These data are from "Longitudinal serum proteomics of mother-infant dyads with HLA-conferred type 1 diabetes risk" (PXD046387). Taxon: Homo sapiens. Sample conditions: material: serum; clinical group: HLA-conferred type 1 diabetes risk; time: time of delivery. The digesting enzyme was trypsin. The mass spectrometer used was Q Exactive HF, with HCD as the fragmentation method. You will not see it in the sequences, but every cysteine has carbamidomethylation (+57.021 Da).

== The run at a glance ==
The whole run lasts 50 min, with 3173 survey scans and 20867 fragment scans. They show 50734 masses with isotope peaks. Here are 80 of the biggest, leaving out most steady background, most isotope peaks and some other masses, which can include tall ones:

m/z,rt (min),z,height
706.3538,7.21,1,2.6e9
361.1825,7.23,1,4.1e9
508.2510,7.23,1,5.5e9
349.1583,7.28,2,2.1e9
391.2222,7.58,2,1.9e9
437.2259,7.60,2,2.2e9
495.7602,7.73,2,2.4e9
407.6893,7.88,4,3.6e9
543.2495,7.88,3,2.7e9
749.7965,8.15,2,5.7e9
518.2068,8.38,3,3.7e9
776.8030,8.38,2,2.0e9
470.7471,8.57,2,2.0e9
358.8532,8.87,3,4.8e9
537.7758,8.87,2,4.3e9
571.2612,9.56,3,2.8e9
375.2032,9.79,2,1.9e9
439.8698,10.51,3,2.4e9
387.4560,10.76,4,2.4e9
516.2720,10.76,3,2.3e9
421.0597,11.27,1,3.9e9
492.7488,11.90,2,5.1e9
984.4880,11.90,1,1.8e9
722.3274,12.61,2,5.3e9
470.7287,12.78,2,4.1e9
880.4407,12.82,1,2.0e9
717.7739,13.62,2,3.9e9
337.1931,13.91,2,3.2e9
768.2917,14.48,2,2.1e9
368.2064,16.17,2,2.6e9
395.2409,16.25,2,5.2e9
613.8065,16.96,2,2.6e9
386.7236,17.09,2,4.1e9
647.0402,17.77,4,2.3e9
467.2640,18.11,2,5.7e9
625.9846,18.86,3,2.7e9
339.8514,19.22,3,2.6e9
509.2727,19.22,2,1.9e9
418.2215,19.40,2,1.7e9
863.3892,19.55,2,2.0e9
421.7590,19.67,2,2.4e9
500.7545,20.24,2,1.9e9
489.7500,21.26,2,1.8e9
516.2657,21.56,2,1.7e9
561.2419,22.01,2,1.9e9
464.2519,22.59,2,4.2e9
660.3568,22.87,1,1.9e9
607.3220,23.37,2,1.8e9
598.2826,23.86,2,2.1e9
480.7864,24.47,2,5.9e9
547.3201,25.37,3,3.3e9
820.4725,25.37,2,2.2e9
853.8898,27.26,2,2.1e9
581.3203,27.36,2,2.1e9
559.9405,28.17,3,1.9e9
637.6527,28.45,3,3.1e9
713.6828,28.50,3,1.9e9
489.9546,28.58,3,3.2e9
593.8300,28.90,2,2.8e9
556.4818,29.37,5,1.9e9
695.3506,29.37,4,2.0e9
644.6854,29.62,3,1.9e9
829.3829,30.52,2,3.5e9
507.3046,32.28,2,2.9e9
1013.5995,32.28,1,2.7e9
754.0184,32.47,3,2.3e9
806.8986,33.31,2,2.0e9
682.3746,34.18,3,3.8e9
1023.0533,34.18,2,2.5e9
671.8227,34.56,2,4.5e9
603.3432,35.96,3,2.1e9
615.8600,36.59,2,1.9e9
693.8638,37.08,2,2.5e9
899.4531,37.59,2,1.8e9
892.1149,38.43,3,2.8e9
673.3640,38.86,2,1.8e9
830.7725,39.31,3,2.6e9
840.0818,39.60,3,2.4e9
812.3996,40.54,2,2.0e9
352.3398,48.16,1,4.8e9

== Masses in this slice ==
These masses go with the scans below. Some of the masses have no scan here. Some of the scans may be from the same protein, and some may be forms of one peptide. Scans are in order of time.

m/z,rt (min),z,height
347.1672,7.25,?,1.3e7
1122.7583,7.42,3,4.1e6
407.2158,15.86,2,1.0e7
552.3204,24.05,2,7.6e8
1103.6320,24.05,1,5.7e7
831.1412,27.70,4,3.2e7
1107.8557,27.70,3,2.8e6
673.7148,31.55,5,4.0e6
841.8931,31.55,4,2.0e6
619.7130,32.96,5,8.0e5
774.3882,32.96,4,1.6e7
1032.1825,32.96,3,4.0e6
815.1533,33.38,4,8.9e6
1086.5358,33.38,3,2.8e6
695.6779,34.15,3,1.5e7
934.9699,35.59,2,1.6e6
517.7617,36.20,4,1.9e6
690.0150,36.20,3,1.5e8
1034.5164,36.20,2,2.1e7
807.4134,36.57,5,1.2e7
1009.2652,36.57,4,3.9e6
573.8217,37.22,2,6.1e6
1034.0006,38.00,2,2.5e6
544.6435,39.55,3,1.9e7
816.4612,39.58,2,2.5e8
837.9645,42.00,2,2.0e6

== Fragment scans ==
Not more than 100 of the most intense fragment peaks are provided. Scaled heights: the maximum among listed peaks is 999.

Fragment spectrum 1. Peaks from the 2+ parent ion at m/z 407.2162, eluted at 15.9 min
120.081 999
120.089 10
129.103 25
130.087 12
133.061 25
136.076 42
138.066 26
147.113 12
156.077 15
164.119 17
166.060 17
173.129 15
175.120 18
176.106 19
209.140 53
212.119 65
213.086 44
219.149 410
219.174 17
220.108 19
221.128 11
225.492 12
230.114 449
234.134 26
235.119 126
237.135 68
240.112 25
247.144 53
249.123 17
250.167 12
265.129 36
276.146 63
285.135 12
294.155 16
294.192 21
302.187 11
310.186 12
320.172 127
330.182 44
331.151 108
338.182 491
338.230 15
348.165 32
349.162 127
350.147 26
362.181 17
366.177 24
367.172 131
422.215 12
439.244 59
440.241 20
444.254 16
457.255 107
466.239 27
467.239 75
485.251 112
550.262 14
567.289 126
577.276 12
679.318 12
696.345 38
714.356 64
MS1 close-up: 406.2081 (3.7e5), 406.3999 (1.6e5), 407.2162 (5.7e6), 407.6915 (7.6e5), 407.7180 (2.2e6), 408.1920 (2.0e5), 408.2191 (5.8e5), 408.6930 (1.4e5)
Matched peaks: 120.081 is imm F, 338.182 is int(TVH), 230.114 is y_2, 219.149 is a_2, 367.172 is y_3, 320.172 is int(TVH-H2O), 349.162 is y_3-H2O, 235.119 is int(HP), 567.289 is y_5, 485.251 is int(FTVH), 237.135 is int(VH), 714.356 is y_6, 247.144 is b_2, 209.140 is int(VH-CO), 330.182 is b_3-H2O, 213.086 is y_2-NH3, 696.345 is y_6-H2O, 466.239 is y_4, 350.147 is y_3-NH3, 133.061 is y_1, 249.123 is int(FT), 550.262 is y_5-NH3, 221.128 is int(FT-CO)
Assignment: VFTVHPN
Confidence: 0.99
Source protein: Pregnancy zone protein (PZP, P20742)

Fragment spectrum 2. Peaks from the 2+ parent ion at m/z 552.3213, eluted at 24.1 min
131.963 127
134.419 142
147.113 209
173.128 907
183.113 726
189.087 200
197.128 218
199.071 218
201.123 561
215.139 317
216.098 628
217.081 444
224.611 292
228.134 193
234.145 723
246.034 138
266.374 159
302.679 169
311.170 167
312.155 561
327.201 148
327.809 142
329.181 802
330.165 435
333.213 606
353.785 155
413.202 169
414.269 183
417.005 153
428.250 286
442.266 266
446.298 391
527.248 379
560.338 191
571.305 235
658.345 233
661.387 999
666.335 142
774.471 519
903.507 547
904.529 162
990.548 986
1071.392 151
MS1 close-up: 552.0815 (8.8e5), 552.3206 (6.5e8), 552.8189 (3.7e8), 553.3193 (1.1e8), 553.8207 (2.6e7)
Matched peaks: 661.387 is y_6, 990.548 is y_9, 173.128 is a_2, 329.181 is int(ITN), 183.113 is b_2-H2O, 234.145 is y_2, 216.098 is int(TN), 333.213 is y_3, 201.123 is b_2, 312.155 is b_3-H2O, 903.507 is y_8, 774.471 is y_7, 217.081 is int(SE), 330.165 is b_3, 446.298 is y_4, 215.139 is int(IT), 428.250 is int(TNIV), 442.266 is int(ITNI), 658.345 is b_6, 197.128 is int(IT-H2O), 199.071 is int(SE-H2O), 147.113 is y_1, 189.087 is int(SE-CO), 228.134 is int(NI), 560.338 is y_5, 311.170 is int(ITN-H2O), 327.201 is int(NIV)
Assignment: ISEITNIVSK
Confidence: 0.99
Source protein: Pregnancy zone protein (PZP, P20742)

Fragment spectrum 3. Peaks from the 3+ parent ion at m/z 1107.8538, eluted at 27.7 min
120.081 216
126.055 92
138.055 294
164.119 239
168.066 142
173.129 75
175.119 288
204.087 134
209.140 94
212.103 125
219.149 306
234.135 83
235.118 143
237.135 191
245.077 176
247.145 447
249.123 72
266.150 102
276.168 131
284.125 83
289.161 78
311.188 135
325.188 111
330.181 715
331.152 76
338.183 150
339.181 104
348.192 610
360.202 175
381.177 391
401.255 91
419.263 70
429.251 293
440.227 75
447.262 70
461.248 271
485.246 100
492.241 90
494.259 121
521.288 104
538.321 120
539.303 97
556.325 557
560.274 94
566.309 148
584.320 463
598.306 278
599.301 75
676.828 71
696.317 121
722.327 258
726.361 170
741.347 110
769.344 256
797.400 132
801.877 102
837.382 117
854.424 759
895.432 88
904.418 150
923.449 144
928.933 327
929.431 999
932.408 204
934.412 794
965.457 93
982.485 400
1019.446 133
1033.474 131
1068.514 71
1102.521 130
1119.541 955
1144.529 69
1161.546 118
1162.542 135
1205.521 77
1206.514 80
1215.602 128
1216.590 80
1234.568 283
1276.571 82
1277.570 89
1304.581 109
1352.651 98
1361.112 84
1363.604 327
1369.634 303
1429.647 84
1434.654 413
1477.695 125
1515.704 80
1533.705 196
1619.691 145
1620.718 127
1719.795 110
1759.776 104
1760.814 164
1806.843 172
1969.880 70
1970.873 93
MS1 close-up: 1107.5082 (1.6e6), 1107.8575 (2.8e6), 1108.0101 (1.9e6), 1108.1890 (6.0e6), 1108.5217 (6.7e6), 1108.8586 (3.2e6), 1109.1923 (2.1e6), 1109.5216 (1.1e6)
Matched peaks: 1119.541 is y_10, 854.424 is y_8, 330.181 is b_3-H2O, 348.192 is b_3, 556.325 is a_5, 584.320 is b_5, 247.145 is b_2, 1434.654 is y_13, 982.485 is y_9, 1363.604 is y_12, 219.149 is a_2, 1369.634 is y_23^2+, 429.251 is b_4-H2O, 175.119 is y_1, 1234.568 is y_11, 598.306 is y_5, 461.248 is y_4, 769.344 is int(PNLCFH), 120.081 is imm F, 1533.705 is y_14, 237.135 is int(VH), 360.202 is y_3, 1806.843 is y_16, 726.361 is y_6, 338.183 is int(TVH), 566.309 is b_5-H2O, 235.118 is int(HP), 797.400 is y_7, 1102.521 is y_10-NH3, 1215.602 is b_10, 212.103 is int(PN), 1161.546 is b_19-H2O^2+, 837.382 is y_8-NH3, 325.188 is int(PNL), 1719.795 is y_15, 801.877 is b_13^2+, 1352.651 is b_11, 560.274 is y_10^2+, 209.140 is int(VH-CO), 965.457 is y_9-NH3, 1970.873 is y_17 13C, 1429.647 is y_24-NH3^2+, 1361.112 is y_23-NH3^2+, 1515.704 is b_12, 289.161 is y_2, 599.301 is b_10-H2O^2+, 249.123 is int(FT), 676.828 is b_11^2+, 1068.514 is b_9, 1969.880 is y_17, 447.262 is b_4, 419.263 is a_4
Assignment: VFTVHPNLCFHYSWVAEDHQGAQHTANR
Confidence: 0.99
Source protein: Pregnancy zone protein (PZP, P20742)
Further peaks fit a co-eluting peptide: EDIPPADLSDQVPDTESETR [z=2] - 245.077 is b_2, 276.168 is y_2, 492.241 is y_4, 722.327 is y_6, 934.412 is y_8, 1033.474 is y_9, 1276.571 is y_11

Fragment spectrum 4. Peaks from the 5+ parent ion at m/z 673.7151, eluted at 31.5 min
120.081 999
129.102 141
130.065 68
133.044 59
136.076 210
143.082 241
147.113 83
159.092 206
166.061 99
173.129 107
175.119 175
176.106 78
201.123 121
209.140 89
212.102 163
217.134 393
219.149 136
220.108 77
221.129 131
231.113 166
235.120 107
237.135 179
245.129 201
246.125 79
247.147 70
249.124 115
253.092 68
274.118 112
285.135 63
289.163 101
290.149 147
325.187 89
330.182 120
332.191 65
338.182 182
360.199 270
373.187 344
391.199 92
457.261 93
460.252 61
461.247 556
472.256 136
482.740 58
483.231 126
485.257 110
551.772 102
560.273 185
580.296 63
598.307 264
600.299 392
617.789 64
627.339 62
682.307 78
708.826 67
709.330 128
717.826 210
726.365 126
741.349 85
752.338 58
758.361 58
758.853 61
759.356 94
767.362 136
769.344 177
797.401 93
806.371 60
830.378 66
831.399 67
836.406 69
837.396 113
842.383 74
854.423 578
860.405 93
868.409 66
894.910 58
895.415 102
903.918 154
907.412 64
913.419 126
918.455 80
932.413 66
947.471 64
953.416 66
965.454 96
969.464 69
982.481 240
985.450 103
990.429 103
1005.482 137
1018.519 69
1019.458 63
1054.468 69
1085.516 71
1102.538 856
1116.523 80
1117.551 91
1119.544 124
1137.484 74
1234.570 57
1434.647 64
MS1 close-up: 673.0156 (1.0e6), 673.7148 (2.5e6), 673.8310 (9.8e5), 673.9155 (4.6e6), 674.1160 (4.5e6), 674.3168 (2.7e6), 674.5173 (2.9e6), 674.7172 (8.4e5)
Relative to scan 3, the neutral mass is about 43.00 Da heavier. Recurring here: that scan's y_6, y_7, y_8, y_9, y_10, y_10^2+, y_11 and y_13. Moved by the same mass: scan 3's b_2 to 290.149, b_3 to 391.199.
Matched peaks: 120.081 is imm F, 854.423 is y_8, 461.247 is y_4, 373.187 is b_3-H2O, 360.199 is y_3, 598.307 is y_5, 143.082 is b_1, 982.481 is y_9, 717.826 is y_13^2+, 136.076 is imm Y, 159.092 is imm W, 560.273 is y_10^2+, 338.182 is int(TVH), 237.135 is int(VH), 769.344 is int(PNLCFH), 175.119 is y_1, 231.113 is int(FT-H2O), 212.102 is int(PN), 903.918 is y_16^2+, 290.149 is b_2, 472.256 is b_4-H2O, 767.362 is y_14^2+, 221.129 is int(FT-CO), 483.231 is y_9-NH3^2+, 913.419 is y_23^3+, 726.365 is y_6, 1119.544 is y_10, 201.123 is int(TV), 249.124 is int(FT), 837.396 is y_8-NH3, 274.118 is int(SW), 235.120 is int(HP), 173.129 is int(TV-CO), 985.450 is y_17^2+, 895.415 is y_16-H2O^2+ 13C, 289.163 is y_2, 965.454 is y_9-NH3, 759.356 is y_14-NH3^2+ 13C, 797.401 is y_7, 860.405 is y_15^2+, 391.199 is b_3, 209.140 is int(VH-CO), 325.187 is int(PNL), 246.125 is int(SW-CO), 682.307 is y_12^2+, 836.406 is y_8-H2O, 253.092 is int(DH), 708.826 is y_13-H2O^2+, 617.789 is y_11^2+, 1434.647 is y_13, 907.412 is b_14-H2O^2+, 580.296 is y_5-H2O, 285.135 is int(FH), 758.853 is y_14-NH3^2+, 133.044 is imm C(cam), 758.361 is y_14-H2O^2+, 894.910 is y_16-H2O^2+, 482.740 is y_9-H2O^2+, 1234.570 is y_11
Assignment: (+43.01)-VFTVHPNLCFHYSWVAEDHQGAQHTANR
Confidence: 0.90
Source protein: Pregnancy zone protein (PZP, P20742)

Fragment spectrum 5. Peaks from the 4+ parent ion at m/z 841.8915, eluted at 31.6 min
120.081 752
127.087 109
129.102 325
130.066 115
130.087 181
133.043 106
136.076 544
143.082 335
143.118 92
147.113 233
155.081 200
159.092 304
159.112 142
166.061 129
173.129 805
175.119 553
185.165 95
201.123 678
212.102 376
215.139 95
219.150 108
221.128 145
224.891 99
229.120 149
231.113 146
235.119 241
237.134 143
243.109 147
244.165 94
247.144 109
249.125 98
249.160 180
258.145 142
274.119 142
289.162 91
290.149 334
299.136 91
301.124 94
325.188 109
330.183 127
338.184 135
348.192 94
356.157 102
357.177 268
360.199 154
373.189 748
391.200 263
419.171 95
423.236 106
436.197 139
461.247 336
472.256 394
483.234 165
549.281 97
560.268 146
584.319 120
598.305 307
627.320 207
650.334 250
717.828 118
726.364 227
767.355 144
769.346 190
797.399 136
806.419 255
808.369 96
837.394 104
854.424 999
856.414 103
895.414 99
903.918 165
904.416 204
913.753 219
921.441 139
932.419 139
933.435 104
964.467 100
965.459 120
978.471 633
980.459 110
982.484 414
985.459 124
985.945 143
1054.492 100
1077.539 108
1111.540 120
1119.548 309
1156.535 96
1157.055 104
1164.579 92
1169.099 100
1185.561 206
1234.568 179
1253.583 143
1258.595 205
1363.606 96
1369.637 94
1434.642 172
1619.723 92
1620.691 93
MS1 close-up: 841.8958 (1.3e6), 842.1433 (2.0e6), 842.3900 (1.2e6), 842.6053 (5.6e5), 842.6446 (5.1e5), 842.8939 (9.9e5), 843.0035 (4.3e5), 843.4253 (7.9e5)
Same neutral mass as scan 4, in a different charge state and at about the same time. Shared peaks include that scan's y_10, y_10^2+, y_11, y_13, y_13^2+, y_14^2+, y_16^2+ and y_17^2+.
Matched peaks: 854.424 is y_8, 173.129 is int(TV-CO), 120.081 is imm F, 373.189 is b_3-H2O, 201.123 is int(TV), 175.119 is y_1, 136.076 is imm Y, 982.484 is y_9, 472.256 is b_4-H2O, 212.102 is int(PN), 461.247 is y_4, 143.082 is b_1, 290.149 is b_2, 1119.548 is y_10, 598.305 is y_5, 159.092 is imm W, 391.200 is b_3, 235.119 is int(HP), 726.364 is y_6, 627.320 is b_5, 1258.595 is b_10, 904.416 is y_16^2+ 13C, 769.346 is int(PNLCFH), 1234.568 is y_11, 1434.642 is y_13, 483.234 is y_9-NH3^2+, 903.918 is y_16^2+, 360.199 is y_3, 560.268 is y_10^2+, 231.113 is int(FT-H2O), 221.128 is int(FT-CO), 767.355 is y_14^2+, 237.134 is int(VH), 274.119 is int(SW), 797.399 is y_7, 338.184 is int(TVH), 330.183 is int(FTV-H2O), 985.459 is y_17^2+, 965.459 is y_9-NH3, 1111.540 is b_9, 717.828 is y_13^2+, 325.188 is int(PNL), 133.043 is imm C(cam), 837.394 is parent-H2O^4+, 964.467 is y_9-H2O, 895.414 is y_16-NH3^2+, 249.125 is int(FT), 1363.606 is y_12, 348.192 is int(FTV), 1369.637 is y_23^2+, 289.162 is y_2
Assignment: (+43.01)-VFTVHPNLCFHYSWVAEDHQGAQHTANR
Confidence: 0.90
Source protein: Pregnancy zone protein (PZP, P20742)

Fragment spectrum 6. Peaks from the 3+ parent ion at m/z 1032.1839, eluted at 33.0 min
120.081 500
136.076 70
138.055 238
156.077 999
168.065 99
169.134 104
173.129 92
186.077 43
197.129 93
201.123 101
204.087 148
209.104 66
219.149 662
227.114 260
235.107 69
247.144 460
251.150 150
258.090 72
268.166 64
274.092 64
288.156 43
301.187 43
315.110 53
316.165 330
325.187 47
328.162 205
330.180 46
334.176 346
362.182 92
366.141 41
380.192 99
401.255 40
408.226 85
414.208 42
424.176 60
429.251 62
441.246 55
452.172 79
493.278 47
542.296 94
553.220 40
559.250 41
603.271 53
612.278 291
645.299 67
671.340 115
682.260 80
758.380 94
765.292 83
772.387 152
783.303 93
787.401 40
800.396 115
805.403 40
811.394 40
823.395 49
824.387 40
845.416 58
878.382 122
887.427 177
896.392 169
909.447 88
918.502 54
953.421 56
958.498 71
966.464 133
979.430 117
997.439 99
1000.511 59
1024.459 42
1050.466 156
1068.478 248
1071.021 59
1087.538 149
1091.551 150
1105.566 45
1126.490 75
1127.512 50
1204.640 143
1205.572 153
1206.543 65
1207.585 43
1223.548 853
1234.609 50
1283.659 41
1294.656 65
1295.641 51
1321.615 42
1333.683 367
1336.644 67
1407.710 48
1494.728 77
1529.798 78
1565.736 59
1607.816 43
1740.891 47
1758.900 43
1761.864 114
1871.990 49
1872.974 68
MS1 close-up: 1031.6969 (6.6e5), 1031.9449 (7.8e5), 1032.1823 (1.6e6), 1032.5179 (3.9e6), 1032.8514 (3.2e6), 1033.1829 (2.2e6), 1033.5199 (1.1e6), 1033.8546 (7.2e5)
Matched peaks: 156.077 is y_1, 1223.548 is y_11, 219.149 is a_2, 120.081 is imm F, 247.144 is b_2, 1333.683 is b_12, 334.176 is b_3, 316.165 is b_3-H2O, 612.278 is y_11^2+, 227.114 is y_2, 328.162 is y_3, 772.387 is y_7, 251.150 is int(IH), 1091.551 is b_10, 1204.640 is b_11, 966.464 is y_9, 671.340 is y_6, 1761.864 is y_17, 169.134 is int(PV-CO), 201.123 is int(SL), 380.192 is int(HLE), 542.296 is y_5, 197.129 is int(PV), 173.129 is int(SL-CO), 362.182 is int(HLE-H2O), 909.447 is y_8, 682.260 is int(PCGHTE), 452.172 is int(PCGH), 1529.798 is b_14, 1126.490 is y_10, 258.090 is int(PC), 136.076 is imm Y, 235.107 is int(FS), 1336.644 is y_12, 209.104 is y_2-H2O, 268.166 is int(PVA), 429.251 is b_4-H2O, 1071.021 is y_20^2+, 1565.736 is y_15, 441.246 is y_4, 315.110 is int(PCG), 603.271 is y_11-H2O^2+, 823.395 is b_8-H2O, 1871.990 is b_18, 1740.891 is b_17-H2O, 325.187 is int(PVAG), 493.278 is int(IHLE), 1758.900 is b_17, 288.156 is int(SLS), 553.220 is int(PCGHT)
Assignment: VFSLSGSYIHLEPVAGTLPCGHTETITAH
Confidence: 0.99
Source protein: Pregnancy zone protein (PZP, P20742)

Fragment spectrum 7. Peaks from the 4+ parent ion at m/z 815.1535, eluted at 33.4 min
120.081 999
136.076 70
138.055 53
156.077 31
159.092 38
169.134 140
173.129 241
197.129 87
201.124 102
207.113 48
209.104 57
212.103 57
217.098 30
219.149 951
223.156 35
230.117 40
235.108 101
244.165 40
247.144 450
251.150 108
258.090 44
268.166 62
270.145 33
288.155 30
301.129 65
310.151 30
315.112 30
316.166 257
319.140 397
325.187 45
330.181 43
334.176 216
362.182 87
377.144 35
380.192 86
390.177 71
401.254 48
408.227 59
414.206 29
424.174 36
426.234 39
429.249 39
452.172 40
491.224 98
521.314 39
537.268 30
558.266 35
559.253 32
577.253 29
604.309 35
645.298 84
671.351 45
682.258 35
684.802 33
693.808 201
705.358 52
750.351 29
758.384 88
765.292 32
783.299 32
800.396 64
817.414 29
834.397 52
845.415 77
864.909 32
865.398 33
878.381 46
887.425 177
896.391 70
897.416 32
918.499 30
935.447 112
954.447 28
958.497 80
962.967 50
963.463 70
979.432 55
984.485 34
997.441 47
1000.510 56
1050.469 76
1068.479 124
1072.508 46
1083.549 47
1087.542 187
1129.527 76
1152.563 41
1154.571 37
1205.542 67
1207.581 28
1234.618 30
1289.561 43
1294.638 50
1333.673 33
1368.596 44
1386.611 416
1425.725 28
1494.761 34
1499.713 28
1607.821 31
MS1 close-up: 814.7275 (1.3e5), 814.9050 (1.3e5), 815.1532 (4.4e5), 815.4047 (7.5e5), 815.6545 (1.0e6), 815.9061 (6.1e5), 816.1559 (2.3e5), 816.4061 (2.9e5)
Against scan 6, this peptide measures about 163.06 Da heavier. Recurring here: scan 6's b_2, b_3 and b_12. Moved by the same mass: scan 6's y_1 to 319.140 (y_2 here), y_2 to 390.177 (y_3 here), y_3 to 491.224 (y_4 here), y_4 to 604.309 (y_5 here), y_5 to 705.358 (y_6 here).
Matched peaks: 120.081 is imm F, 219.149 is a_2, 247.144 is b_2, 1386.611 is y_12, 319.140 is y_2, 316.166 is b_3-H2O, 173.129 is int(SL-CO), 334.176 is b_3, 693.808 is y_12^2+, 169.134 is int(PV-CO), 935.447 is y_8, 251.150 is int(IH), 201.124 is int(SL), 235.108 is int(FS), 491.224 is y_4, 197.129 is int(PV), 362.182 is int(HLE-H2O), 380.192 is int(HLE), 1129.527 is y_10, 390.177 is y_3, 136.076 is imm Y, 963.463 is y_18^2+ 13C, 301.129 is y_2-H2O, 268.166 is int(PVA), 209.104 is int(AH), 705.358 is y_6, 834.397 is y_7, 962.967 is y_18^2+, 207.113 is int(FS-CO), 1072.508 is y_9, 325.187 is int(PVAG), 1368.596 is y_12-H2O, 258.090 is int(PC), 1289.561 is y_11, 1152.563 is y_21^2+, 452.172 is int(PCGH), 429.249 is b_4-H2O, 426.234 is int(PVAGT), 223.156 is int(IH-CO), 682.258 is int(PCGHTE), 604.309 is y_5, 684.802 is y_12-H2O^2+, 270.145 is int(SLS-H2O), 1333.673 is b_12, 864.909 is y_16^2+, 310.151 is int(TAH), 315.112 is int(PCG), 217.098 is int(FS-H2O), 288.155 is int(SLS), 750.351 is y_13^2+
Assignment: VFSLSGSYIHLEPVAGTLPCGHTETITAHY
Confidence: 0.99
Source protein: Pregnancy zone protein (PZP, P20742)

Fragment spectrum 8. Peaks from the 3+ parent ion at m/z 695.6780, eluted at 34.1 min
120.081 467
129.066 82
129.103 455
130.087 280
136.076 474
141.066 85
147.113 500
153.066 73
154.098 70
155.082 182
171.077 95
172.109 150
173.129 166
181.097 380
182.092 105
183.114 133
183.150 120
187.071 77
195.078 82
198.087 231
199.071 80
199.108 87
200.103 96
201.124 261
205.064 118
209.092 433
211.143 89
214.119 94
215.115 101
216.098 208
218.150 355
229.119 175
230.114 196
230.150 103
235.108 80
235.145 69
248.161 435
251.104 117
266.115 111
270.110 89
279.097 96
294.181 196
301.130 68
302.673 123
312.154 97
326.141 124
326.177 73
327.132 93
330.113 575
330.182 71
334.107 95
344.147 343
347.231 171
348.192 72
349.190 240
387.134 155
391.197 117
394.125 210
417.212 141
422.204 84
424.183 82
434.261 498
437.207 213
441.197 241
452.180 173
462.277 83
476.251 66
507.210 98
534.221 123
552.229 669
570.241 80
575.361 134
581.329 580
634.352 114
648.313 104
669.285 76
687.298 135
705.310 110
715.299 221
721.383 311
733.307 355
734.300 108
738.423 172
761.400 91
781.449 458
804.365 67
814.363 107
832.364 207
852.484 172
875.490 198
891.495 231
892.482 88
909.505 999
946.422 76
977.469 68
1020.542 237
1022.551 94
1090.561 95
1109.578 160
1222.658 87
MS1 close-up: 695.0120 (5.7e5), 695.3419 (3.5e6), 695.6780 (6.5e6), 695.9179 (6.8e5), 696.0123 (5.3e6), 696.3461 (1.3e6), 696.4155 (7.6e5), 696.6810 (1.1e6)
Matched peaks: 330.113 is b_3-NH3, 147.113 is y_1, 136.076 is imm Y, 120.081 is imm F, 129.103 is y_1-H2O, 218.150 is y_2, 733.307 is b_7, 130.087 is y_1-NH3, 201.124 is y_2-NH3, 349.190 is y_3, 715.299 is b_7-H2O, 875.490 is y_7, 738.423 is y_6, 1109.578 is y_9, 387.134 is b_4-NH3, 172.109 is a_2, 575.361 is y_5, 182.092 is b_2-H2O, 200.103 is b_2, 334.107 is int(M(+15.99)GE), 1022.551 is y_8, 1222.658 is y_10, 462.277 is y_4, 348.192 is int(LSF), 330.182 is int(LSF-H2O)
Assignment: QAM(+15.99)GELSELSFHYLIMAK as its M+1 isotope
Confidence: 0.99
Source protein: Pregnancy zone protein (PZP, P20742)

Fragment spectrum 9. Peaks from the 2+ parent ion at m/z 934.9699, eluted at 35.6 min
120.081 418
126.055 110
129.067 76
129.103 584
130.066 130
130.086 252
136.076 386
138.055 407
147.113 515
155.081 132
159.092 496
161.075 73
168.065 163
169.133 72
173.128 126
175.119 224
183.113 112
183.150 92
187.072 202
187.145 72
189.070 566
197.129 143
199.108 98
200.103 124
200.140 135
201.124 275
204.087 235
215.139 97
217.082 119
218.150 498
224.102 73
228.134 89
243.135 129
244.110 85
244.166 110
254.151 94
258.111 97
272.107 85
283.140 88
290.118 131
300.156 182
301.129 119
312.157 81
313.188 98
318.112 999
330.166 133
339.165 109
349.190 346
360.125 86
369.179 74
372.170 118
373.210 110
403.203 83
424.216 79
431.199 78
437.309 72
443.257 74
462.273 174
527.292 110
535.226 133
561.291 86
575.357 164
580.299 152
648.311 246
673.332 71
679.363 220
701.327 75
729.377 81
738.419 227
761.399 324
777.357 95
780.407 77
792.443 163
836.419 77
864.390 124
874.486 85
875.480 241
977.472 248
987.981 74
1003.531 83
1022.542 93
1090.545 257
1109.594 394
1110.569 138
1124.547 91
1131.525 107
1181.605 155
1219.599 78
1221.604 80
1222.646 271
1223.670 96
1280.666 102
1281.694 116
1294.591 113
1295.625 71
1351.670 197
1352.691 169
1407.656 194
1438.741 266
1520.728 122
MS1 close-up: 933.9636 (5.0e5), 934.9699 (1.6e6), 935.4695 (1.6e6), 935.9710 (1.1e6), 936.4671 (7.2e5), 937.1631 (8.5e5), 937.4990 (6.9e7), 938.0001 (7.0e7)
Matched peaks: 318.112 is b_3, 129.103 is y_1-H2O, 189.070 is b_2, 147.113 is y_1, 218.150 is y_2, 120.081 is imm F, 1109.594 is y_9, 136.076 is imm Y, 349.190 is y_3, 201.124 is y_2-NH3, 1222.646 is y_10, 1438.741 is y_12, 130.086 is y_1-NH3, 875.480 is y_7, 738.419 is y_6, 187.072 is int(GE), 1407.656 is b_12, 300.156 is int(GEL), 462.273 is y_4, 575.357 is y_5, 200.140 is y_2-H2O, 330.166 is int(ELS), 535.226 is int(SFHY), 290.118 is a_3, 243.135 is int(EL), 1520.728 is b_13, 301.129 is int(HY), 217.082 is int(SE), 1294.591 is b_11, 1131.525 is b_10, 215.139 is int(EL-CO), 1022.542 is y_8, 403.203 is a_4, 312.157 is int(ELS-H2O), 431.199 is b_4, 161.075 is a_2
Assignment: MGELSELSFHYLIMAK
Confidence: 0.99
Source protein: Pregnancy zone protein (PZP, P20742)

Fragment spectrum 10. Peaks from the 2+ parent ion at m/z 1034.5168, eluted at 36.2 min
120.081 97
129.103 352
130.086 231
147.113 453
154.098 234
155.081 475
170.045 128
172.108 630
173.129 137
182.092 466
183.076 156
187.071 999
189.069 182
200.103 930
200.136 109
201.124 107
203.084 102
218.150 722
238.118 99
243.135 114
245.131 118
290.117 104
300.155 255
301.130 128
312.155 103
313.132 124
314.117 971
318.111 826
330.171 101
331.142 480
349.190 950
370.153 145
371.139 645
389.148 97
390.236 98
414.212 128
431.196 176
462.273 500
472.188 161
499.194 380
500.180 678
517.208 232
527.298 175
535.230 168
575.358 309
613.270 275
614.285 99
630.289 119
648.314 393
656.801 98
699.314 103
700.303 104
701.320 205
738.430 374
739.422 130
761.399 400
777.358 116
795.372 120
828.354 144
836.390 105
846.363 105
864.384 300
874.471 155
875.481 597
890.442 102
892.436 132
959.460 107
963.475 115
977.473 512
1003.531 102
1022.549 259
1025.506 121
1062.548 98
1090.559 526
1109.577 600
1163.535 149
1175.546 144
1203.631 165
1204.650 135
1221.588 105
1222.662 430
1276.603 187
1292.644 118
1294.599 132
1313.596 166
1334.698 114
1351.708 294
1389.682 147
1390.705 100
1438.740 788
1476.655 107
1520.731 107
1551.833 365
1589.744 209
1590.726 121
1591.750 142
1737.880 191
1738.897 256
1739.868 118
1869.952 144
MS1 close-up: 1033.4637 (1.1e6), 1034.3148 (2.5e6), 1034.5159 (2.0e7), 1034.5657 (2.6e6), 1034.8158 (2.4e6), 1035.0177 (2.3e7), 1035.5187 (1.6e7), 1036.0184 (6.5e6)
Against scan 9, the neutral mass is about 199.09 Da heavier. Recurring here: that scan's y_4, y_5, y_6, y_7, y_8, y_9, y_10 and y_12. Moved by the same mass: scan 9's b_3 to 517.208 (b_5 here), b_4 to 630.289 (b_6 here).
Matched peaks: 187.071 is int(GE), 314.117 is b_3-NH3, 349.190 is y_3, 200.103 is b_2, 318.111 is int(MGE), 1438.740 is y_12, 218.150 is y_2, 500.180 is b_5-NH3, 371.139 is b_4-NH3, 172.108 is a_2, 1109.577 is y_9, 875.481 is y_7, 462.273 is y_4, 331.142 is b_3, 182.092 is b_2-H2O, 147.113 is y_1, 1222.662 is y_10, 499.194 is b_5-H2O, 738.430 is y_6, 1551.833 is y_13, 129.103 is y_1-H2O, 575.358 is y_5, 1351.708 is y_11, 613.270 is b_6-NH3, 1022.549 is y_8, 1738.897 is y_15 13C, 300.155 is int(GEL), 517.208 is b_5, 130.086 is y_1-NH3, 1589.744 is b_14-NH3, 1737.880 is y_15, 189.069 is int(MG), 431.196 is int(MGEL), 527.298 is int(HYLI), 535.230 is int(SFHY), 1313.596 is b_12-NH3, 183.076 is b_2-NH3, 370.153 is b_4-H2O, 828.354 is b_8-H2O, 1175.546 is b_11-H2O, 1204.650 is y_10-H2O, 301.130 is int(HY), 414.212 is int(HYL), 313.132 is b_3-H2O, 1025.506 is parent-H2O^2+, 795.372 is b_14-NH3^2+, 630.289 is b_6, 245.131 is int(IM), 243.135 is int(EL), 1334.698 is y_11-NH3, 201.124 is y_2-NH3, 959.460 is b_9, 1476.655 is b_13-NH3, 846.363 is b_8, 700.303 is b_7-NH3, 699.314 is b_7-H2O, 203.084 is int(AM), 390.236 is int(YLI), 656.801 is b_12-H2O^2+, 389.148 is int(AMGE), 120.081 is imm F
Assignment: QAMGELSELSFHYLIMAK
Confidence: 0.99
Source protein: Pregnancy zone protein (PZP, P20742)

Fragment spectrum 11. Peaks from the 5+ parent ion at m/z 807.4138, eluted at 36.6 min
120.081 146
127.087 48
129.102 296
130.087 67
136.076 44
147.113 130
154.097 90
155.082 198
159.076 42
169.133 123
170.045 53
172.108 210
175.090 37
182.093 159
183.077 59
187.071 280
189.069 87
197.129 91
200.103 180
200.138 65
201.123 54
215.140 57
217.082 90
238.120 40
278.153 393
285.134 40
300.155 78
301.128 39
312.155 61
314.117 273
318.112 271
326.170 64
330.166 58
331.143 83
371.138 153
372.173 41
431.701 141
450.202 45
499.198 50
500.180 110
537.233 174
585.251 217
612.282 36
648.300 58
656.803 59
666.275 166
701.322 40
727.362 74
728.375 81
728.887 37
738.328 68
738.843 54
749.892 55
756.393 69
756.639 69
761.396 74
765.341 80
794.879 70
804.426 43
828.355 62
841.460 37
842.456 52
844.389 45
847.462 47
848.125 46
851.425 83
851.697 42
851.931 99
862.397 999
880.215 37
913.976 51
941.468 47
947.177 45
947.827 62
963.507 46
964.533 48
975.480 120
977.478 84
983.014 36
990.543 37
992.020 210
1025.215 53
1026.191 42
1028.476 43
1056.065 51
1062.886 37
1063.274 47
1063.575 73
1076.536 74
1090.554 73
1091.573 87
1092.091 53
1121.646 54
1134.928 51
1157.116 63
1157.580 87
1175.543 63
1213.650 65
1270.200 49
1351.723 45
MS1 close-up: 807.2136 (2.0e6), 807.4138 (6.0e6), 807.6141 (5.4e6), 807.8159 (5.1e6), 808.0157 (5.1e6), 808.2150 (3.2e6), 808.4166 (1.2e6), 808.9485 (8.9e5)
Matched peaks: 862.397 is y_8, 278.153 is y_2, 129.102 is y_1-H2O, 187.071 is int(GE), 314.117 is b_3-NH3, 318.112 is int(MGE), 585.251 is int(PVESGD), 172.108 is a_2, 992.020 is y_19^2+, 200.103 is b_2, 537.233 is y_5, 666.275 is y_6, 182.093 is b_2-H2O, 371.138 is b_4-NH3, 120.081 is imm F, 431.701 is y_8^2+, 147.113 is y_1, 169.133 is int(PV-CO), 975.480 is y_9, 500.180 is b_5-NH3, 851.931 is b_15-H2O^2+ 13C, 197.129 is int(PV), 217.082 is int(SE), 189.069 is int(MG), 1091.573 is y_21^2+, 851.425 is b_15-H2O^2+, 331.143 is b_3, 765.341 is y_7, 300.155 is int(GEL), 1076.536 is y_10, 794.879 is b_14-H2O^2+, 738.328 is b_13-H2O^2+, 130.087 is y_1-NH3, 1213.650 is y_23^2+, 200.138 is int(AK), 326.170 is int(PVE), 1175.543 is b_11-H2O, 1157.116 is y_22^2+, 828.355 is b_8-H2O, 312.155 is int(ELS-H2O), 656.803 is b_12-H2O^2+, 183.077 is b_2-NH3, 330.166 is int(ELS), 215.140 is int(TL), 201.123 is int(LS), 1025.215 is y_28^3+, 913.976 is y_17^2+, 1056.065 is y_20^2+, 1134.928 is y_31^3+, 499.198 is b_5-H2O, 1270.200 is y_24^2+, 963.507 is y_18^2+, 844.389 is y_8-H2O, 1351.723 is y_25^2+, 450.202 is y_4, 947.177 is y_26^3+, 136.076 is imm Y, 1028.476 is b_10-H2O, 159.076 is int(GT), 285.134 is int(FH), 301.128 is int(HY), 1062.886 is y_29^3+, 612.282 is b_6-H2O, 983.014 is y_19-H2O^2+
Assignment: QAMGELSELSFHYLIMAKGVIVRSGTHTLPVESGDMK as its M+1 isotope
Confidence: 0.99
Source protein: Pregnancy zone protein (PZP, P20742)

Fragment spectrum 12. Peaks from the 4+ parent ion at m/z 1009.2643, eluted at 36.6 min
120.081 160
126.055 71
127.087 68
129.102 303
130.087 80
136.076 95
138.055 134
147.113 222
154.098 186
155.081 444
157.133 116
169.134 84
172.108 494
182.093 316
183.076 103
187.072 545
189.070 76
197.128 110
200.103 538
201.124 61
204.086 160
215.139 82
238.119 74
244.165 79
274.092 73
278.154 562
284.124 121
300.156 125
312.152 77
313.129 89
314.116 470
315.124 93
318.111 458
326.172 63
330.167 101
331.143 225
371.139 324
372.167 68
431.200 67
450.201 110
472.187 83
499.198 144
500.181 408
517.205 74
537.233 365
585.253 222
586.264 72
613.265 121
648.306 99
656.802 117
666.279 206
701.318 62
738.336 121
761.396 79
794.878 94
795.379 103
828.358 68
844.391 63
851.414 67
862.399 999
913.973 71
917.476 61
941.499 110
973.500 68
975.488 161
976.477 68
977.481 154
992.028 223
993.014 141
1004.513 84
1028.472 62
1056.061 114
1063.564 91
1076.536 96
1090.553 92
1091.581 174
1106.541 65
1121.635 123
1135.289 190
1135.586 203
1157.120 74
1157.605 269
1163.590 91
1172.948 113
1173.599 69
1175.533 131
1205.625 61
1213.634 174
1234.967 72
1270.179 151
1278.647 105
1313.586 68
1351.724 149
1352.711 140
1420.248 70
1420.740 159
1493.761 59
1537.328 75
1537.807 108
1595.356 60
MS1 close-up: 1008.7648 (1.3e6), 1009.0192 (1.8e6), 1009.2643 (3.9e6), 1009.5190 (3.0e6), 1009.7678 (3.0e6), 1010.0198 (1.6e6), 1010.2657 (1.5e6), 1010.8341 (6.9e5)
Matched peaks: 862.399 is y_8, 278.154 is y_2, 187.072 is int(GE), 200.103 is b_2, 172.108 is a_2, 314.116 is b_3-NH3, 318.111 is int(MGE), 500.181 is b_5-NH3, 537.233 is y_5, 371.139 is b_4-NH3, 182.093 is b_2-H2O, 129.102 is y_1-H2O, 331.143 is b_3, 992.028 is y_19^2+, 585.253 is int(PVESGD), 147.113 is y_1, 666.279 is y_6, 1091.581 is y_21^2+, 1213.634 is y_23^2+, 975.488 is y_9, 120.081 is imm F, 1420.740 is y_26^2+ 13C, 1270.179 is y_24^2+, 1351.724 is y_25^2+, 499.198 is b_5-H2O, 1175.533 is b_11-H2O, 300.156 is int(GEL), 613.265 is b_6-NH3, 738.336 is b_13-H2O^2+, 656.802 is b_12-H2O^2+, 1056.061 is y_20^2+, 197.128 is int(PV), 450.201 is y_4, 183.076 is b_2-NH3, 795.379 is b_14-NH3^2+, 330.167 is int(ELS), 1076.536 is y_10, 136.076 is imm Y, 794.878 is b_14-H2O^2+, 313.129 is b_3-H2O, 169.134 is int(PV-CO), 1004.513 is parent-NH3^4+, 215.139 is int(TL), 130.087 is y_1-NH3, 189.070 is int(MG), 1537.328 is y_28^2+, 517.205 is b_5, 1157.120 is y_22^2+, 913.973 is y_17^2+, 1420.248 is y_26^2+, 828.358 is b_8-H2O, 1313.586 is b_12-NH3, 372.167 is int(SFH), 851.414 is b_15-H2O^2+, 844.391 is y_8-H2O, 326.172 is int(PVE), 1028.472 is b_10-H2O, 201.124 is int(LS), 1493.761 is y_27^2+
Assignment: QAMGELSELSFHYLIMAKGVIVRSGTHTLPVESGDMK as its M+2 isotope
Confidence: 0.99
Source protein: Pregnancy zone protein (PZP, P20742)

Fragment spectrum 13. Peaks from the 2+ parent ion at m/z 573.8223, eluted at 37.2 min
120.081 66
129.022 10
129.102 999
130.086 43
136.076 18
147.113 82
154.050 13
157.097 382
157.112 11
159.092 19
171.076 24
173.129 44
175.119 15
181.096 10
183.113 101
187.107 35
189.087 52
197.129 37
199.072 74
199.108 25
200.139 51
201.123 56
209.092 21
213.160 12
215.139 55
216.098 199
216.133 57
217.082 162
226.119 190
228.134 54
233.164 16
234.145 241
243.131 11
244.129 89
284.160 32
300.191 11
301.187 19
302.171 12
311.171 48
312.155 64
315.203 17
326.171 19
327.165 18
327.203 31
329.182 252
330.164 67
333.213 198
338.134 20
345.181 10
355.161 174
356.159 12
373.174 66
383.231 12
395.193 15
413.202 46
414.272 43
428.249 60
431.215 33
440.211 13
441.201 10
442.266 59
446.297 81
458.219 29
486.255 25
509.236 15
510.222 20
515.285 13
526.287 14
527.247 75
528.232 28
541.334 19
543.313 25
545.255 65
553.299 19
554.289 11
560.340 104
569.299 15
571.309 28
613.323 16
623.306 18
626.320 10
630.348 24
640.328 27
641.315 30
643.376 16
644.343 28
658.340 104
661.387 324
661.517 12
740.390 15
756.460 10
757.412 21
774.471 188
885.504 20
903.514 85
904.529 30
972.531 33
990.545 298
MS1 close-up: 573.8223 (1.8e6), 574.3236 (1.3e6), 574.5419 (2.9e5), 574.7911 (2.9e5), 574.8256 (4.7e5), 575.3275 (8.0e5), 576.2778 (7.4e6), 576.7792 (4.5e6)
Against scan 2, this peptide measures about 43.00 Da heavier. The peaks in common include scan 2's y_2, y_3, y_4, y_5, y_6, y_7, y_8 and y_9. Shifted by that mass: scan 2's b_2 to 244.129, b_3 to 373.174.
Matched peaks: 129.102 is a_1, 157.097 is b_1, 661.387 is y_6, 990.545 is y_9, 329.182 is int(ITN), 234.145 is y_2, 216.098 is int(TN), 333.213 is y_3, 226.119 is b_2-H2O, 774.471 is y_7, 355.161 is b_3-H2O, 217.082 is int(SE), 560.340 is y_5, 244.129 is b_2, 903.514 is y_8, 147.113 is y_1, 446.297 is y_4, 199.072 is int(SE-H2O), 330.164 is int(SEI), 373.174 is b_3, 312.155 is int(SEI-H2O), 428.249 is int(TNIV), 442.266 is int(ITNI), 216.133 is a_2, 215.139 is int(IT), 228.134 is int(NI), 189.087 is int(SE-CO), 200.139 is int(NI-CO), 311.171 is int(ITN-H2O), 130.086 is y_1-NH3, 197.129 is int(IT-H2O), 187.107 is int(VS), 972.531 is y_9-H2O, 431.215 is int(SEIT), 327.203 is int(NIV), 543.313 is y_5-NH3, 486.255 is b_4, 885.504 is y_8-H2O, 315.203 is y_3-H2O, 643.376 is y_6-H2O, 213.160 is int(IV), 243.131 is int(EI), 300.191 is int(IVS), 345.181 is a_3, 756.460 is y_7-H2O
Assignment: (+43.01)-ISEITNIVSK
Confidence: 0.90
Source protein: Pregnancy zone protein (PZP, P20742)

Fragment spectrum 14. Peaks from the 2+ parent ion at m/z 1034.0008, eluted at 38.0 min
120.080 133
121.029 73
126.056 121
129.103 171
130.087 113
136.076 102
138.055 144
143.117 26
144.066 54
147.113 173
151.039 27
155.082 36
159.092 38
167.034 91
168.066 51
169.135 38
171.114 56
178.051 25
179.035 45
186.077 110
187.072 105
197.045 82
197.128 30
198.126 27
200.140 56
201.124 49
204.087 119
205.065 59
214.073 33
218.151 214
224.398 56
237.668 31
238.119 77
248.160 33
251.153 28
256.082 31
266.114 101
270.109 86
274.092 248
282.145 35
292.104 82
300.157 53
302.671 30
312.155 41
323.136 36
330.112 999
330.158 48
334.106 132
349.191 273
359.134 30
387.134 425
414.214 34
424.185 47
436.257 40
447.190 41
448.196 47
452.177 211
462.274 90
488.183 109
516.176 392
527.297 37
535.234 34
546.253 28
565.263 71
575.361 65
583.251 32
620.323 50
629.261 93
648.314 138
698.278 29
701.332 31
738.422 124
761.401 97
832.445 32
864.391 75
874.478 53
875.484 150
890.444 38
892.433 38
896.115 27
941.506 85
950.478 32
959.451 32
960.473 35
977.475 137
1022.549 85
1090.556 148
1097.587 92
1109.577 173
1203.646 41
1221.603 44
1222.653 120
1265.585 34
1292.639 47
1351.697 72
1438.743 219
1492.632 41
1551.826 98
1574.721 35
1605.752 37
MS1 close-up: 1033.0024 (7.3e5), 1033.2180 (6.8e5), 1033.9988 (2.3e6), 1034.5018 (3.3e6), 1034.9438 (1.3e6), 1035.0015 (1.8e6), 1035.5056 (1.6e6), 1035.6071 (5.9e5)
Against scan 10, this peptide measures about 1.03 Da lighter. Shared peaks include scan 10's y_6, y_7, y_8, y_9, y_10, y_11, y_12 and y_13. Moved by the same mass: scan 10's b_3 to 330.112, b_5 to 516.176, b_6 to 629.261.
Matched peaks: 330.112 is b_3, 387.134 is b_4, 516.176 is b_5, 349.191 is y_3, 1438.743 is y_12, 218.151 is y_2, 452.177 is b_5-CH4SO, 147.113 is y_1, 1109.577 is y_9, 129.103 is y_1-H2O, 875.484 is y_7, 120.080 is imm F, 334.106 is int(M(+15.99)GE), 738.422 is y_6, 1222.653 is y_10, 130.087 is y_1-NH3, 488.183 is a_5, 187.072 is int(GE), 136.076 is imm Y, 266.114 is b_3-CH4SO, 1551.826 is y_13, 629.261 is b_6, 462.274 is y_4, 1022.549 is y_8, 1351.697 is y_11, 565.263 is b_6-CH4SO, 575.361 is y_5, 205.065 is int(M(+15.99)G), 200.140 is y_2-H2O, 300.157 is int(GEL), 201.124 is y_2-NH3, 448.196 is int(FHY), 1492.632 is b_13, 447.190 is int(M(+15.99)GEL), 527.297 is int(HYLI), 323.136 is b_4-CH4SO, 155.082 is a_2, 282.145 is int(GEL-H2O), 535.234 is int(SFHY), 1265.585 is b_12-CH4SO, 414.214 is int(HYL), 698.278 is b_7-H2O
Assignment: (-17.03)-QAM(+15.99)GELSELSFHYLIMAK
Confidence: 0.99
Source protein: Pregnancy zone protein (PZP, P20742)

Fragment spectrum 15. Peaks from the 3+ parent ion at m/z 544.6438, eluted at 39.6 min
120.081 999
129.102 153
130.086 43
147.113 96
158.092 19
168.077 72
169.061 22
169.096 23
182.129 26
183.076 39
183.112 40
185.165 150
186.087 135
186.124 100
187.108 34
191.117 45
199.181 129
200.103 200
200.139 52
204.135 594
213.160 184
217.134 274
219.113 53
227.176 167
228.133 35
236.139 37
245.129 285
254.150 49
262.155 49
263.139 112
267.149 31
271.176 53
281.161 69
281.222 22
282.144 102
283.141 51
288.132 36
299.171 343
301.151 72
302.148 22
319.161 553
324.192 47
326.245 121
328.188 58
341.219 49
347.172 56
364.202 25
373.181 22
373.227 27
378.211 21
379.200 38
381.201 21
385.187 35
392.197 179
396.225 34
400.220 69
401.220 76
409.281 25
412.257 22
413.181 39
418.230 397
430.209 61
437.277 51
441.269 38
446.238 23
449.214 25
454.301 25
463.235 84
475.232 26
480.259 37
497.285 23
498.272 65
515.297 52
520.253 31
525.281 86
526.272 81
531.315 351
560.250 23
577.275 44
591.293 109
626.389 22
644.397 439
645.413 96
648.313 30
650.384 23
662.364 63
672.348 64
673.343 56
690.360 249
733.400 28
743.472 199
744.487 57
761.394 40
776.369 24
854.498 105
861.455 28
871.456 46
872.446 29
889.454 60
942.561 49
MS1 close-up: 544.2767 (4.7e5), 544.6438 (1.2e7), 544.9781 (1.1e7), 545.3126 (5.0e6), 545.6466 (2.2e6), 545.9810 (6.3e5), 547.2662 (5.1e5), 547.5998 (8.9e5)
Matched peaks: 120.081 is imm F, 204.135 is y_2, 319.161 is y_3, 644.397 is y_6, 418.230 is y_4, 531.315 is y_5, 299.171 is b_3, 245.129 is int(PF), 217.134 is int(PF-CO), 690.360 is b_6, 200.103 is int(AQ), 743.472 is y_7, 213.160 is int(VL), 392.197 is int(PFF), 227.176 is int(LL), 129.102 is y_1-H2O, 185.165 is int(VL-CO), 186.087 is b_2, 199.181 is int(LL-CO), 326.245 is int(VLL), 591.293 is int(PFFAQ), 854.498 is y_8-NH3, 282.144 is b_3-NH3, 186.124 is y_2-H2O, 147.113 is y_1, 525.281 is b_5-H2O, 463.235 is int(PFFA), 168.077 is b_2-H2O, 301.151 is y_3-H2O, 400.220 is y_4-H2O, 281.161 is b_3-H2O, 672.348 is b_6-H2O, 662.364 is a_6, 889.454 is b_8, 328.188 is int(LVD), 347.172 is int(FAQ), 219.113 is int(FA), 271.176 is a_3, 200.139 is int(QV-CO), 341.219 is int(QVL), 942.561 is y_9, 191.117 is int(FA-CO), 130.086 is y_1-NH3, 761.394 is b_7, 441.269 is int(LLVD), 379.200 is b_4-NH3, 228.133 is int(QV), 187.108 is y_2-NH3, 396.225 is b_4, 733.400 is a_7, 454.301 is int(QVLL), 446.238 is int(FAQV), 626.389 is y_6-H2O, 169.061 is b_2-NH3, 412.257 is int(AQVL), 378.211 is b_4-H2O, 158.092 is a_2
Assignment: QGIPFFAQVLLVDGK
Confidence: 0.99
Source protein: Pregnancy zone protein (PZP, P20742)

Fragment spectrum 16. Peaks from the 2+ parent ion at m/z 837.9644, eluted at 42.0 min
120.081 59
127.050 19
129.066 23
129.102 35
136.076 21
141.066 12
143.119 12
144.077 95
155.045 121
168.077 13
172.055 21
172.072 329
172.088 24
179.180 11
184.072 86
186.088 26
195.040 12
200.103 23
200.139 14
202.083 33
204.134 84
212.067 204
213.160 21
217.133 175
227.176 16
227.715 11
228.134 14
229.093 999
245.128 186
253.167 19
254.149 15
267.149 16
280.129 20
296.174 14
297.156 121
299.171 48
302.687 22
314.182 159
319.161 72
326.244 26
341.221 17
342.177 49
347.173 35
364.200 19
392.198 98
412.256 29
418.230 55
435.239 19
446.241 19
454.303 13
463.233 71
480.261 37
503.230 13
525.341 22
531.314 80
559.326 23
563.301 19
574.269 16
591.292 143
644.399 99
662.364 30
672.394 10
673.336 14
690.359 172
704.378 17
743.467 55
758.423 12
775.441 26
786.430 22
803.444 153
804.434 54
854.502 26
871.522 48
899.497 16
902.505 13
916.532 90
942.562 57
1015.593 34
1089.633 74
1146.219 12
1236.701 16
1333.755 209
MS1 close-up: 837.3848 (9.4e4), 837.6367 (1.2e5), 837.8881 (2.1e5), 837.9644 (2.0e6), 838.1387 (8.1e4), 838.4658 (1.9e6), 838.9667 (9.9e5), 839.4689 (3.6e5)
Against scan 15, this peptide measures about 43.00 Da heavier. The peaks in common include scan 15's y_2, y_3, y_4, y_5, y_6, y_7 and y_9. Shifted by that mass: that scan's b_2 to 229.093, b_3 to 342.177.
Matched peaks: 229.093 is b_2, 172.072 is b_1, 1333.755 is y_12, 212.067 is b_2-NH3, 245.128 is int(PF), 217.133 is int(PF-CO), 690.359 is int(PFFAQV), 314.182 is a_3, 591.292 is int(PFFAQ), 644.399 is y_6, 392.198 is int(PFF), 144.077 is a_1, 204.134 is y_2, 531.314 is y_5, 1089.633 is y_10, 319.161 is y_3, 463.233 is int(PFFA), 120.081 is imm F, 942.562 is y_9, 418.230 is y_4, 743.467 is y_7, 342.177 is b_3, 871.522 is y_8, 299.171 is int(AQV), 129.102 is y_1-H2O, 347.173 is int(FAQ), 412.256 is int(AQVL), 326.244 is int(VLL), 854.502 is y_8-NH3, 200.103 is int(AQ), 213.160 is int(VL), 446.241 is int(FAQV), 341.221 is int(QVL), 1236.701 is y_11, 227.176 is int(LL), 228.134 is int(QV), 200.139 is int(QV-CO), 454.303 is int(QVLL)
Assignment: (+43.01)-QGIPFFAQVLLVDGK
Confidence: 0.90
Source protein: Pregnancy zone protein (PZP, P20742)

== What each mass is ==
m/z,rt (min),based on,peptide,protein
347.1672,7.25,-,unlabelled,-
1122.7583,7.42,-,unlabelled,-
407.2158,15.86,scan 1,VFTVHPN,PZP
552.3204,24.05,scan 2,ISEITNIVSK,PZP
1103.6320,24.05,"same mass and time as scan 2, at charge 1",ISEITNIVSK,PZP
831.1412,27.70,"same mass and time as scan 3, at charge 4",VFTVHPNLCFHYSWVAEDHQGAQHTANR,PZP
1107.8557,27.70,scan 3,VFTVHPNLCFHYSWVAEDHQGAQHTANR,PZP
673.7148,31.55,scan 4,(+43.01)-VFTVHPNLCFHYSWVAEDHQGAQHTANR,PZP
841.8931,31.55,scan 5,(+43.01)-VFTVHPNLCFHYSWVAEDHQGAQHTANR,PZP
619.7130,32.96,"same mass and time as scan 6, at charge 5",VFSLSGSYIHLEPVAGTLPCGHTETITAH,PZP
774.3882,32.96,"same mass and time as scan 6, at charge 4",VFSLSGSYIHLEPVAGTLPCGHTETITAH,PZP
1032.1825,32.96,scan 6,VFSLSGSYIHLEPVAGTLPCGHTETITAH,PZP
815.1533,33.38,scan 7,VFSLSGSYIHLEPVAGTLPCGHTETITAHY,PZP
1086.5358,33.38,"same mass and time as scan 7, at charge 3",VFSLSGSYIHLEPVAGTLPCGHTETITAHY,PZP
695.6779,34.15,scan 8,QAM(+15.99)GELSELSFHYLIMAK as its M+1 isotope,PZP
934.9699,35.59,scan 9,MGELSELSFHYLIMAK,PZP
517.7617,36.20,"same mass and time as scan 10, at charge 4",QAMGELSELSFHYLIMAK,PZP
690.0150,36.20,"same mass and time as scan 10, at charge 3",QAMGELSELSFHYLIMAK,PZP
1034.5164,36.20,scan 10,QAMGELSELSFHYLIMAK,PZP
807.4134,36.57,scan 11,QAMGELSELSFHYLIMAKGVIVRSGTHTLPVESGDMK as its M+1 isotope,PZP
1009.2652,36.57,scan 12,QAMGELSELSFHYLIMAKGVIVRSGTHTLPVESGDMK as its M+2 isotope,PZP
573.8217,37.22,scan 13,(+43.01)-ISEITNIVSK,PZP
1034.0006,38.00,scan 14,(-17.03)-QAM(+15.99)GELSELSFHYLIMAK,PZP
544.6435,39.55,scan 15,QGIPFFAQVLLVDGK,PZP
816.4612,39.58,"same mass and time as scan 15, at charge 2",QGIPFFAQVLLVDGK,PZP
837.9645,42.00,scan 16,(+43.01)-QGIPFFAQVLLVDGK,PZP

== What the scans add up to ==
- Scans 1, 2, 3, 4, 5, 6, 7, 8, 9, 10, 11, 12, 13, 14, 15 and 16: 9 peptides of Pregnancy zone protein (PZP, P20742). These scans cover residues 336-345, 357-371, 419-476 and 481-517 of its 1482 residues.